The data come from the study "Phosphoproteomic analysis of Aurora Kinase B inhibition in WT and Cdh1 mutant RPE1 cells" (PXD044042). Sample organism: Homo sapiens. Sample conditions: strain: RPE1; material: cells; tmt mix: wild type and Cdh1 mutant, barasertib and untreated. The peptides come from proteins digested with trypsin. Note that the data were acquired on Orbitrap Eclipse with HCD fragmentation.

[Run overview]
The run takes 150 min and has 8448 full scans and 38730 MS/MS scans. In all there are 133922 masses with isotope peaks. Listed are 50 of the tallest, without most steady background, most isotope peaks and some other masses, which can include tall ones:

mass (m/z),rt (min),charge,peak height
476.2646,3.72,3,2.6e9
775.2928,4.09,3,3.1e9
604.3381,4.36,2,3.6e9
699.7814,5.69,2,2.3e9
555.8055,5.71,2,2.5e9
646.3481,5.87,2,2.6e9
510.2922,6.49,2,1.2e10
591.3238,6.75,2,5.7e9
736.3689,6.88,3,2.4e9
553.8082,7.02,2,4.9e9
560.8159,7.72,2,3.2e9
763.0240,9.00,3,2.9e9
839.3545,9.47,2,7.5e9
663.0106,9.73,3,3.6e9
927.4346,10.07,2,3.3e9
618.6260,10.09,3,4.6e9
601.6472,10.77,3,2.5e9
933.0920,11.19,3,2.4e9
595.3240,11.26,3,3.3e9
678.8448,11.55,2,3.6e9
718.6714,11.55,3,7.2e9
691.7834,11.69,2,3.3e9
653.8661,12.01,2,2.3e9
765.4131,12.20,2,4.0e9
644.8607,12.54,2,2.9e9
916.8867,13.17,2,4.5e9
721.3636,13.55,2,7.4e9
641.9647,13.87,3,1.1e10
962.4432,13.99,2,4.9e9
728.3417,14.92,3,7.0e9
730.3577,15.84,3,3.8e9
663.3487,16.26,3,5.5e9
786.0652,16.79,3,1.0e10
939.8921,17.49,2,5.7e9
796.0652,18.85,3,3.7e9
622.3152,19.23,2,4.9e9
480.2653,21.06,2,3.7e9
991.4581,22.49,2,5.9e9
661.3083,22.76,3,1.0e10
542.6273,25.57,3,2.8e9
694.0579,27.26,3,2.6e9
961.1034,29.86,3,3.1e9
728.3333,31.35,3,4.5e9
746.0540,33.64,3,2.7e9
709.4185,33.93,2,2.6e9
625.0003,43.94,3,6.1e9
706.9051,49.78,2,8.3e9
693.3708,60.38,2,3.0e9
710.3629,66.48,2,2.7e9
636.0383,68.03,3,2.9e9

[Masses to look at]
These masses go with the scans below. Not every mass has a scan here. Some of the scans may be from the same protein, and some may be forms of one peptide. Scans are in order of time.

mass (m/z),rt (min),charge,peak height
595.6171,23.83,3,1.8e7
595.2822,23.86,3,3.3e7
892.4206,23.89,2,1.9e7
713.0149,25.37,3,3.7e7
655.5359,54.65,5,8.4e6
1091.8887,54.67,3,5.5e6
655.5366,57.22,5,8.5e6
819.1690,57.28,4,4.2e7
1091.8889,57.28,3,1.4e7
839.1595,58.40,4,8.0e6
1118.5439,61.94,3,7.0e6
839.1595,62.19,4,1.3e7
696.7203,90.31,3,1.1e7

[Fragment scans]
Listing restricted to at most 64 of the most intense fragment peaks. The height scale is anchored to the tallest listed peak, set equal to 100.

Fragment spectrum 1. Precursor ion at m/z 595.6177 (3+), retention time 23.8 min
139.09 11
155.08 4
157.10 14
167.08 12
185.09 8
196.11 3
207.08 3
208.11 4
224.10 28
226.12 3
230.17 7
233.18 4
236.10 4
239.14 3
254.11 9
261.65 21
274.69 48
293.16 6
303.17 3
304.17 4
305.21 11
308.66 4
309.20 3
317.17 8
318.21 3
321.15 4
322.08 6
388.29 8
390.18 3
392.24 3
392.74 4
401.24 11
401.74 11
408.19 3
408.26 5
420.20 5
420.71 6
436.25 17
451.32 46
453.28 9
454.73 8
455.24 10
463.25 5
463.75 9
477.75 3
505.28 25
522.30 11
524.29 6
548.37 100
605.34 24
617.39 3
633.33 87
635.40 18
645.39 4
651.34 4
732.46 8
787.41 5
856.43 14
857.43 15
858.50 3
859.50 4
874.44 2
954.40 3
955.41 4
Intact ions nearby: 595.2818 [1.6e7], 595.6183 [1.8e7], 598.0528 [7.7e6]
Matches:
* (tmtpro)-MS(ph)QPGS(ph)PSPK(tmtpro) picked at isotope +1, secure
Protein: Chromodomain-helicase-DNA-binding protein 4 (CHD4, Q14839)
What each peak is: internal PG at 155.08, internal PS-CO at 157.10, internal PS-H2O at 167.08, internal PS at 185.09, internal QP at 226.12, y(2)++ at 274.69, intact tag at 305.21, y(3)-H2O++ at 309.20, y(3)++ at 318.21, internal PGS(ph) at 322.08, y(5)-H3PO4++ at 401.24, y(5)-H3PO4++ iso1 at 401.74, a(1) at 408.26, b(1) at 436.25, y(1) at 451.32, b(2)-H3PO4 at 505.28, y(2) at 548.37, y(3)-H2O at 617.39, b(3)-H3PO4 at 633.33, y(3) at 635.40, y(4) at 732.46, b(5)-H3PO4 at 787.41, y(6)-H3PO4 at 858.50, y(6)-H3PO4 iso1 at 859.50, b(6)-H3PO4 at 954.40, b(6)-H3PO4 iso1 at 955.41

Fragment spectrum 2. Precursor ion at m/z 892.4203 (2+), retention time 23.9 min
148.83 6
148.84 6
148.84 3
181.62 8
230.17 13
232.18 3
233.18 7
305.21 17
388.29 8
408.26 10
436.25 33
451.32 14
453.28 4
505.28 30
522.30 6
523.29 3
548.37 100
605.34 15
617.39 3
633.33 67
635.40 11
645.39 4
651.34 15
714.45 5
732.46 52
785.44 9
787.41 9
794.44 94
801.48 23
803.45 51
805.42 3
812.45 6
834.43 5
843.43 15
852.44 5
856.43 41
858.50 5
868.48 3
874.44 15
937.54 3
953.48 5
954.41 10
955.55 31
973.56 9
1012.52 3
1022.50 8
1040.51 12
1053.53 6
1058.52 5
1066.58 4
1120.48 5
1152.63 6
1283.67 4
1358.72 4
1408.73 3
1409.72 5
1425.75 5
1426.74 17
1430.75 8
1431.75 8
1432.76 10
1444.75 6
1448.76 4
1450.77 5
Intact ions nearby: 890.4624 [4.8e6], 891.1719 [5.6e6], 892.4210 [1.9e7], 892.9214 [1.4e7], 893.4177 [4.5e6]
Matches:
* (tmtpro)-MS(ph)QPGS(ph)PSPK(tmtpro), secure
Protein: Chromodomain-helicase-DNA-binding protein 4 (CHD4, Q14839)
What each peak is: intact tag at 305.21, a(1) at 408.26, b(1) at 436.25, y(1) at 451.32, b(2)-H3PO4 at 505.28, y(2) at 548.37, y(3)-H2O at 617.39, b(3)-H3PO4 at 633.33, y(3) at 635.40, y(4)-H2O at 714.45, y(4) at 732.46, b(5)-H3PO4 at 787.41, y(5)-H3PO4 at 801.48, precursor-H3PO4++ at 843.43, y(6)-H3PO4 at 858.50, b(6)-H3PO4 at 954.41, y(7)-H3PO4 at 955.55, y(7) at 1053.53

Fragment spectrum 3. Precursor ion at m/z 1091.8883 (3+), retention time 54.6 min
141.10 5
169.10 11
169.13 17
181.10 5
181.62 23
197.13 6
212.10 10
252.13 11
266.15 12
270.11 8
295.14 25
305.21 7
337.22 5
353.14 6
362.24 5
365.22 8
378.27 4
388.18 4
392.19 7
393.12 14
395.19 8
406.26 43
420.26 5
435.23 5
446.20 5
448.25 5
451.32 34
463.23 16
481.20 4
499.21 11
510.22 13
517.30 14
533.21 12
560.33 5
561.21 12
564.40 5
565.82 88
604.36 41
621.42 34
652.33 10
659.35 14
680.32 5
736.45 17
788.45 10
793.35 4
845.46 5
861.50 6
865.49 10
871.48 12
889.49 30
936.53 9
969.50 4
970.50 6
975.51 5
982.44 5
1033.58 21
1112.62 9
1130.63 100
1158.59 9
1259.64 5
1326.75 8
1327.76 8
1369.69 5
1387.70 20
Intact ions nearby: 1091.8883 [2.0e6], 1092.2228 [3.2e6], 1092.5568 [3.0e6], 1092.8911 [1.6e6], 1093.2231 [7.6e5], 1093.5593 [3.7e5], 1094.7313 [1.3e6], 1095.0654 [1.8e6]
Matches:
* (tmtpro)-TPTPSTPGDTQPNT(ph)PAPVPPAEDGIK(tmtpro), secure
Protein: Chromodomain-helicase-DNA-binding protein 4 (CHD4, Q14839)
What each peak is: internal PA-CO at 141.10, internal PA at 169.10, internal PV-CO at 169.13, internal PV at 197.13, internal PN at 212.10, internal PAP at 266.15, internal PGD at 270.11, intact tag at 305.21, internal PAPV at 365.22, a(1) at 378.27, internal PNT(ph) at 393.12, internal PPAE at 395.19, b(1) at 406.26, y(1) at 451.32, internal PGDTQ at 499.21, internal PPAED at 510.22, y(7)++ at 517.30, internal PNT(ph)PA at 561.21, y(2) at 564.40, y(8)++ at 565.82, b(3) at 604.36, y(3) at 621.42, y(4) at 736.45, b(5) at 788.45, a(6) at 861.50, y(5) at 865.49, b(6)-H2O at 871.48, b(6) at 889.49, y(6) at 936.53, y(7) at 1033.58, y(8)-H2O at 1112.62, y(8) at 1130.63, b(9) at 1158.59, b(10) at 1259.64, y(10) at 1326.75, y(10) iso1 at 1327.76, b(11)-H2O at 1369.69, b(11) at 1387.70

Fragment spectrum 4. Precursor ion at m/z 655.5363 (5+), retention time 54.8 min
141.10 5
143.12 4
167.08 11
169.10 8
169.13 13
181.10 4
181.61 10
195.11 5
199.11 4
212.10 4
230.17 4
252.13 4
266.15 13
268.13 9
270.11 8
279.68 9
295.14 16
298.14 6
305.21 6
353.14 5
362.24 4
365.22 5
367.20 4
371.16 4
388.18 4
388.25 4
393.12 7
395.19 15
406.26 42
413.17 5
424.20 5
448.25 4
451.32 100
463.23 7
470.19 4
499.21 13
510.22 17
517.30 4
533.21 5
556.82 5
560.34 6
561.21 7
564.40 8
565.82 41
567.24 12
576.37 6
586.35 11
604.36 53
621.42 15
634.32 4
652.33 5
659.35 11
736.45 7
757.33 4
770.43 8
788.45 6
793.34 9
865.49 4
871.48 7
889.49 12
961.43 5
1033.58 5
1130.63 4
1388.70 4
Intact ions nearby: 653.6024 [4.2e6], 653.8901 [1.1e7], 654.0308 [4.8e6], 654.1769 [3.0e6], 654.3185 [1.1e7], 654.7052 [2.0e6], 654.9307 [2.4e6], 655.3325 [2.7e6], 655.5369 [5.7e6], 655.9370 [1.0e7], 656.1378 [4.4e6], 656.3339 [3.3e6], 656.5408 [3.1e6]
The same neutral mass as scan 3, at another charge and at about the same time. The peaks in common include scan 3's y(2), y(3), y(4), y(5), y(7), y(7)++, y(8) and y(8)++.
Matches:
* (tmtpro)-TPTPSTPGDTQPNT(ph)PAPVPPAEDGIK(tmtpro), uncertain
* (tmtpro)-TPTPSTPGDT(ph)QPNTPAPVPPAEDGIK(tmtpro), outside chance
Too few site-determining ions to place the modification firmly.
Protein: Chromodomain-helicase-DNA-binding protein 4 (CHD4, Q14839)
What each peak is, taking the likeliest candidate: internal PA-CO at 141.10, internal PA at 169.10, internal PT-H2O at 181.10, internal PP at 195.11, internal PT at 199.11, internal PN at 212.10, internal PAP at 266.15, internal PGD at 270.11, internal PAE at 298.14, intact tag at 305.21, internal PAPV at 365.22, internal TPGD at 371.16, internal PNT(ph) at 393.12, internal PPAE at 395.19, b(1) at 406.26, internal PAED at 413.17, y(1) at 451.32, internal PAEDG at 470.19, internal PGDTQ at 499.21, internal PPAED at 510.22, y(7)++ at 517.30, y(8)-H2O++ at 556.82, internal PNT(ph)PA at 561.21, y(2) at 564.40, y(8)++ at 565.82, internal PPAEDG at 567.24, a(3) at 576.37, b(3)-H2O at 586.35, b(3) at 604.36, y(3) at 621.42, y(4) at 736.45, b(5)-H2O at 770.43, b(5) at 788.45, y(5) at 865.49, b(6)-H2O at 871.48, b(6) at 889.49, y(7) at 1033.58, y(8) at 1130.63

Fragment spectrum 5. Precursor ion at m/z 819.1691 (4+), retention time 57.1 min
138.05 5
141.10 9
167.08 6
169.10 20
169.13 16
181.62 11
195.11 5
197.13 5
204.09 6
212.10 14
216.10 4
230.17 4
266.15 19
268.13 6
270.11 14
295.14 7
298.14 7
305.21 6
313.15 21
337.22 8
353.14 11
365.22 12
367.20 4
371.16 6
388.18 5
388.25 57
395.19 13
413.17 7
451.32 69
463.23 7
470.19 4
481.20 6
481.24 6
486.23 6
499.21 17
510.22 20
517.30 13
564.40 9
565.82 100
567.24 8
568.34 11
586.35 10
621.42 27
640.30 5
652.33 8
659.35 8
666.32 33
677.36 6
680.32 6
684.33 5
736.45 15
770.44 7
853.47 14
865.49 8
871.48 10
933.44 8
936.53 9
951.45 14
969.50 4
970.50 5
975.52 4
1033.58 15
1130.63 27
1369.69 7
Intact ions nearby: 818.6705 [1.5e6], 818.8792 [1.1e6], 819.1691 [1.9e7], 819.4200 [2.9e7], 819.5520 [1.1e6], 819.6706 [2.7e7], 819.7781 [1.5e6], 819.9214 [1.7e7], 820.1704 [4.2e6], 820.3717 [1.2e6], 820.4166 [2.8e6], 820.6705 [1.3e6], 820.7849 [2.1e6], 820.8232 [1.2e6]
Same neutral mass as scan 3, at another charge, but 3 min later. A modification may sit on another residue here, which would move the fragments between the two sites. The peaks in common include that scan's y(3), y(4), y(5), y(6), y(7), y(7)++, y(8) and y(8)++.
Matches:
* (tmtpro)-T(ph)PTPSTPGDTQPNTPAPVPPAEDGIK(tmtpro), secure
Protein: Chromodomain-helicase-DNA-binding protein 4 (CHD4, Q14839)
What each peak is: internal PA-CO at 141.10, internal PA at 169.10, internal PV-CO at 169.13, internal PP at 195.11, internal PV at 197.13, internal PN at 212.10, internal NT at 216.10, internal PAP at 266.15, internal PGD at 270.11, internal PNT-H2O at 295.14, internal PAE at 298.14, intact tag at 305.21, internal PNT at 313.15, internal PAPV at 365.22, internal TPAP at 367.20, internal TPGD at 371.16, internal PPAE at 395.19, internal PAED at 413.17, y(1) at 451.32, internal PAEDG at 470.19, internal PNTPA at 481.24, b(1) at 486.23, internal PGDTQ at 499.21, internal PPAED at 510.22, y(7)++ at 517.30, y(2) at 564.40, y(8)++ at 565.82, internal PPAEDG at 567.24, b(3)-H3PO4 at 586.35, y(3) at 621.42, b(3)-H2O at 666.32, b(3) at 684.33, y(4) at 736.45, b(5)-H3PO4 at 770.44, y(5) at 865.49, b(6)-H3PO4 at 871.48, y(6) at 936.53, b(6)-H2O at 951.45, y(7) at 1033.58, y(8) at 1130.63, b(11)-H3PO4 at 1369.69

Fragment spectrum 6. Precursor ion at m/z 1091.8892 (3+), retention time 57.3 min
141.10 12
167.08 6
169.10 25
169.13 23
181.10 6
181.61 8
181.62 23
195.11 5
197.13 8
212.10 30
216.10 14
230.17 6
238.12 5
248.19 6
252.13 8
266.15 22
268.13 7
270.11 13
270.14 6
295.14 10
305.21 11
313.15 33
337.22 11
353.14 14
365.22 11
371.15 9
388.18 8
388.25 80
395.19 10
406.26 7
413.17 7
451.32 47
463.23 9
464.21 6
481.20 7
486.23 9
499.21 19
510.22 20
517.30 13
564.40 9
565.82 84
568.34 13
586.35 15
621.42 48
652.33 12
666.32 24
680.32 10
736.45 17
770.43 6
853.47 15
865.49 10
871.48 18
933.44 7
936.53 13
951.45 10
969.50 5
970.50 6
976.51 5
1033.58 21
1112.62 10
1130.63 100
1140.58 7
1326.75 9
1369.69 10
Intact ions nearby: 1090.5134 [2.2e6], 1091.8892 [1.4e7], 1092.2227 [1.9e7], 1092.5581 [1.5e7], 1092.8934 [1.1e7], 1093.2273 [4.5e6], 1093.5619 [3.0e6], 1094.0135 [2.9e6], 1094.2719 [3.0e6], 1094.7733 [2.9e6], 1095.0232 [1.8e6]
Same neutral mass as scan 5, in a different charge state and at about the same time. Shared peaks include scan 5's y(3), y(4), y(5), y(6), y(7), y(7)++, y(8) and y(8)++.
Matches:
* (tmtpro)-T(ph)PTPSTPGDTQPNTPAPVPPAEDGIK(tmtpro), probable
Protein: Chromodomain-helicase-DNA-binding protein 4 (CHD4, Q14839)
What each peak is: internal PA-CO at 141.10, internal PA at 169.10, internal PV-CO at 169.13, internal PP at 195.11, internal PV at 197.13, internal PN at 212.10, internal NT at 216.10, internal TPA-H2O at 252.13, internal PAP at 266.15, internal PGD at 270.11, internal TPA at 270.14, internal PNT-H2O at 295.14, intact tag at 305.21, internal PNT at 313.15, internal PAPV at 365.22, internal TPGD at 371.15, internal PPAE at 395.19, internal PAED at 413.17, y(1) at 451.32, b(1) at 486.23, internal PGDTQ at 499.21, internal PPAED at 510.22, y(7)++ at 517.30, y(2) at 564.40, y(8)++ at 565.82, b(3)-H3PO4 at 586.35, y(3) at 621.42, b(3)-H2O at 666.32, y(4) at 736.45, b(5)-H3PO4 at 770.43, y(5) at 865.49, b(6)-H3PO4 at 871.48, y(6) at 936.53, b(6)-H2O at 951.45, y(7) at 1033.58, y(8)-H2O at 1112.62, y(8) at 1130.63, b(9)-H3PO4 at 1140.58, y(10) at 1326.75, b(11)-H3PO4 at 1369.69

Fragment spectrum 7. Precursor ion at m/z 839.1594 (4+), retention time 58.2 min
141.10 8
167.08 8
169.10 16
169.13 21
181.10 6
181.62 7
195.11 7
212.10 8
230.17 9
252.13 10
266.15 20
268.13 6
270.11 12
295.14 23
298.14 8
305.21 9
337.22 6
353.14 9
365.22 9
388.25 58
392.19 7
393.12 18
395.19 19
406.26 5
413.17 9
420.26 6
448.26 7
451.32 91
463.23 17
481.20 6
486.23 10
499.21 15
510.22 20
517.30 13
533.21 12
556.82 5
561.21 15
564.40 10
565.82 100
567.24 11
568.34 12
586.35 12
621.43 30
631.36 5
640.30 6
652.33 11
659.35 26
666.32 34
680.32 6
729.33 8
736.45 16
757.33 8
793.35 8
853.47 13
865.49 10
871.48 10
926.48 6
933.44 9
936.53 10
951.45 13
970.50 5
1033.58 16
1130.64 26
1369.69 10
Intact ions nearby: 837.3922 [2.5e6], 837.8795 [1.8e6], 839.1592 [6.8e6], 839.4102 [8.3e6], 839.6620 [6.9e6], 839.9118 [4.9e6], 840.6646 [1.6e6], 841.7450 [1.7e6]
Against scan 5, the neutral mass is about 79.96 Da heavier. Shared peaks include that scan's y(3), y(4), y(5), y(6), y(7), y(7)++, y(8) and y(8)++.
Matches:
* (tmtpro)-T(ph)PTPSTPGDTQPNT(ph)PAPVPPAEDGIK(tmtpro), favoured
* (tmtpro)-TPT(ph)PSTPGDTQPNT(ph)PAPVPPAEDGIK(tmtpro), outside chance
Too few site-determining ions to place the modification firmly.
Protein: Chromodomain-helicase-DNA-binding protein 4 (CHD4, Q14839), if the peptide is right
What each peak is, taking the likeliest candidate: internal PA-CO at 141.10, internal PA at 169.10, internal PP at 195.11, internal PN at 212.10, internal PAP at 266.15, internal PGD at 270.11, internal PAE at 298.14, intact tag at 305.21, internal PAPV at 365.22, internal PNT(ph) at 393.12, internal PPAE at 395.19, internal PAED at 413.17, y(1) at 451.32, b(1) at 486.23, internal PGDTQ at 499.21, internal PPAED at 510.22, y(7)++ at 517.30, y(8)-H2O++ at 556.82, internal PNT(ph)PA at 561.21, y(2) at 564.40, y(8)++ at 565.82, internal PPAEDG at 567.24, b(3)-H3PO4 at 586.35, y(3) at 621.43, b(3)-H2O at 666.32, y(4) at 736.45, y(5) at 865.49, b(6)-H3PO4 at 871.48, y(6) at 936.53, b(6)-H2O at 951.45, y(7) at 1033.58, y(8) at 1130.64, b(11)-H3PO4 at 1369.69

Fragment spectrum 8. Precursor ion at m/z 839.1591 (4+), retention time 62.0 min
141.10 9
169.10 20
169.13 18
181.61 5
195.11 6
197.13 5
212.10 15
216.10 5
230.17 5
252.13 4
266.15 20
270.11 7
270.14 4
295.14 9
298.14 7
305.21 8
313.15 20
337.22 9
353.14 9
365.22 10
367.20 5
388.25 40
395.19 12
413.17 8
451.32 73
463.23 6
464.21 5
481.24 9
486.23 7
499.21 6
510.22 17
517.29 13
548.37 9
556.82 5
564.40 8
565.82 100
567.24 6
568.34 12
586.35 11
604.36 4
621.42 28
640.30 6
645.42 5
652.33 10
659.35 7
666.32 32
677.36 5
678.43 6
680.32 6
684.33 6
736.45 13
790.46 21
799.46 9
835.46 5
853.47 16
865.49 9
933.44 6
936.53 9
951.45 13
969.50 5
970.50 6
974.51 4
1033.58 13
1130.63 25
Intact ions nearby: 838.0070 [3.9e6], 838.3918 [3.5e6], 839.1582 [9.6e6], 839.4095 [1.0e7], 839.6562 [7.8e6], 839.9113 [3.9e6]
Matches:
* (tmtpro)-T(ph)PTPST(ph)PGDTQPNTPAPVPPAEDGIK(tmtpro), uncertain
* (tmtpro)-T(ph)PTPS(ph)TPGDTQPNTPAPVPPAEDGIK(tmtpro), outside chance
Too few site-determining ions to place the modification firmly.
Protein: Chromodomain-helicase-DNA-binding protein 4 (CHD4, Q14839), if the peptide is right
What each peak is, taking the likeliest candidate: internal PA-CO at 141.10, internal PA at 169.10, internal PV-CO at 169.13, internal PP at 195.11, internal PV at 197.13, internal PN at 212.10, internal NT at 216.10, internal TPA-H2O at 252.13, internal PAP at 266.15, internal PGD at 270.11, internal TPA at 270.14, internal PNT-H2O at 295.14, internal PAE at 298.14, intact tag at 305.21, internal PNT at 313.15, internal PAPV at 365.22, internal TPAP at 367.20, internal PPAE at 395.19, internal PAED at 413.17, y(1) at 451.32, internal PNTPA at 481.24, b(1) at 486.23, internal PGDTQ at 499.21, internal PPAED at 510.22, y(7)++ at 517.29, y(8)-H2O++ at 556.82, y(2) at 564.40, y(8)++ at 565.82, internal PPAEDG at 567.24, b(3)-H3PO4 at 586.35, y(3) at 621.42, b(3)-H2O at 666.32, b(3) at 684.33, y(4) at 736.45, y(5) at 865.49, y(6) at 936.53, b(6)-H3PO4 at 951.45, y(7) at 1033.58, y(8) at 1130.63

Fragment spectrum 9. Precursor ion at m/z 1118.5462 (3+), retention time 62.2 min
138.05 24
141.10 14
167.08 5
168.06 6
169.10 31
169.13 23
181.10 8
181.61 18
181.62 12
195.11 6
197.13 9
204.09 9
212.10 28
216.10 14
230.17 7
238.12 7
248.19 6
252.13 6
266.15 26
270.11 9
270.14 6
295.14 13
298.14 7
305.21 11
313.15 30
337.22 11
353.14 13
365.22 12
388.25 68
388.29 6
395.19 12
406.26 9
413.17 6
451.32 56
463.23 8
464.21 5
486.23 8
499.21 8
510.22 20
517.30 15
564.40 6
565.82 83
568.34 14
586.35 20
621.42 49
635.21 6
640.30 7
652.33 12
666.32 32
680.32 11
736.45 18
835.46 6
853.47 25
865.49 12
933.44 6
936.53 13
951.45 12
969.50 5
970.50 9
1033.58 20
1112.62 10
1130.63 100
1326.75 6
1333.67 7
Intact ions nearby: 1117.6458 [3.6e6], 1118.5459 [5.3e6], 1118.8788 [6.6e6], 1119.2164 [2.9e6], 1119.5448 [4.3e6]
Matches:
* (tmtpro)-T(ph)PTPST(ph)PGDTQPNTPAPVPPAEDGIK(tmtpro), uncertain
* (tmtpro)-T(ph)PTPS(ph)TPGDTQPNTPAPVPPAEDGIK(tmtpro), outside chance
Too few site-determining ions to place the modification firmly.
Protein: Chromodomain-helicase-DNA-binding protein 4 (CHD4, Q14839), if the peptide is right
What each peak is, taking the likeliest candidate: internal PA-CO at 141.10, internal PA at 169.10, internal PV-CO at 169.13, internal PP at 195.11, internal PV at 197.13, internal PN at 212.10, internal NT at 216.10, internal TPA-H2O at 252.13, internal PAP at 266.15, internal PGD at 270.11, internal TPA at 270.14, internal PNT-H2O at 295.14, internal PAE at 298.14, intact tag at 305.21, internal PNT at 313.15, internal PAPV at 365.22, internal PPAE at 395.19, internal PAED at 413.17, y(1) at 451.32, b(1) at 486.23, internal PGDTQ at 499.21, internal PPAED at 510.22, y(7)++ at 517.30, y(2) at 564.40, y(8)++ at 565.82, b(3)-H3PO4 at 586.35, y(3) at 621.42, internal PST(ph)PGD at 635.21, b(3)-H2O at 666.32, y(4) at 736.45, y(5) at 865.49, y(6) at 936.53, b(6)-H3PO4 at 951.45, y(7) at 1033.58, y(8)-H2O at 1112.62, y(8) at 1130.63, y(10) at 1326.75

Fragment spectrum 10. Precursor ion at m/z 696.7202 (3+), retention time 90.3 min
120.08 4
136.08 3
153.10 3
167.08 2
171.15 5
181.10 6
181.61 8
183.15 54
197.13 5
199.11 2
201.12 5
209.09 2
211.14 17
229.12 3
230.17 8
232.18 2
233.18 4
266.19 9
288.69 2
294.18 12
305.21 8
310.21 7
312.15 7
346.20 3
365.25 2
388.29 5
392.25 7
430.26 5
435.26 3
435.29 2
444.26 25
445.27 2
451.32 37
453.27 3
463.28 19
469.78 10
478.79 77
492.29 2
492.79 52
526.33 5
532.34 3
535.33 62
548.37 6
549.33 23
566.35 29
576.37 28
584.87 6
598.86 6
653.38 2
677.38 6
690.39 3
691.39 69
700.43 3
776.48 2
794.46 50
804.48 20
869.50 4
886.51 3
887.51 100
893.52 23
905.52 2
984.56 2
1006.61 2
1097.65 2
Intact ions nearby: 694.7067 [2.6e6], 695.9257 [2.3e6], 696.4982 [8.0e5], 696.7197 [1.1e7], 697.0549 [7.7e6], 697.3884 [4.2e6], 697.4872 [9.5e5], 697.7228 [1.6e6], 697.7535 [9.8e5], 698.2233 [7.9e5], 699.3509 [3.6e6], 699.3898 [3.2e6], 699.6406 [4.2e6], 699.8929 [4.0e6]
Matches:
* (tmtpro)-SAIDLT(ph)PIVVEDK(tmtpro), secure
Protein: Chromodomain-helicase-DNA-binding protein 4 (CHD4, Q14839)
What each peak is: internal PI-CO at 183.15, internal ID-CO at 201.12, internal PI at 211.14, internal ID at 229.12, intact tag at 305.21, internal PIV at 310.21, b(1) at 392.25, a(2) at 435.29, b(2)-H2O at 445.27, y(1) at 451.32, b(2) at 463.28, a(3) at 548.37, y(2) at 566.35, b(3) at 576.37, y(3)-H2O at 677.38, b(4) at 691.39, a(5) at 776.48, y(4) at 794.46, b(5) at 804.48, b(6)-H3PO4 at 887.51, y(5) at 893.52, b(7)-H3PO4 at 984.56, y(6) at 1006.61, b(8)-H3PO4 at 1097.65

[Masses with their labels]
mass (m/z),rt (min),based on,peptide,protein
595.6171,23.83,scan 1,(tmtpro)-MS(ph)QPGS(ph)PSPK(tmtpro) picked at isotope +1,CHD4
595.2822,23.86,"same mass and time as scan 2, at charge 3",(tmtpro)-MS(ph)QPGS(ph)PSPK(tmtpro),CHD4
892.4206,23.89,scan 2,(tmtpro)-MS(ph)QPGS(ph)PSPK(tmtpro),CHD4
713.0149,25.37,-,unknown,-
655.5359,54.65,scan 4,(tmtpro)-TPTPSTPGDTQPNT(ph)PAPVPPAEDGIK(tmtpro) (site uncertain),CHD4
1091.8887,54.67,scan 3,(tmtpro)-TPTPSTPGDTQPNT(ph)PAPVPPAEDGIK(tmtpro),CHD4
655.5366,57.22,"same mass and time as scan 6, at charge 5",(tmtpro)-T(ph)PTPSTPGDTQPNTPAPVPPAEDGIK(tmtpro),CHD4
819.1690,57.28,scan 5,(tmtpro)-T(ph)PTPSTPGDTQPNTPAPVPPAEDGIK(tmtpro),CHD4
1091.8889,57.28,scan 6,(tmtpro)-T(ph)PTPSTPGDTQPNTPAPVPPAEDGIK(tmtpro),CHD4
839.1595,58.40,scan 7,(tmtpro)-T(ph)PTPSTPGDTQPNT(ph)PAPVPPAEDGIK(tmtpro) (uncertain),"CHD4, if the peptide is right"
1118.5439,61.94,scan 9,(tmtpro)-T(ph)PTPST(ph)PGDTQPNTPAPVPPAEDGIK(tmtpro) (only a guess),"CHD4, if the peptide is right"
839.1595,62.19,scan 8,(tmtpro)-T(ph)PTPST(ph)PGDTQPNTPAPVPPAEDGIK(tmtpro) (only a guess),"CHD4, if the peptide is right"
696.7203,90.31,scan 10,(tmtpro)-SAIDLT(ph)PIVVEDK(tmtpro),CHD4

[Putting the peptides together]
- Scans 1, 2, 3, 4, 5, 6 and 10: 3 peptides of Chromodomain-helicase-DNA-binding protein 4 (CHD4, Q14839). These scans cover residues 1530-1565 and 1648-1660 of its 1912 residues. Scans 7, 8 and 9 may belong here too.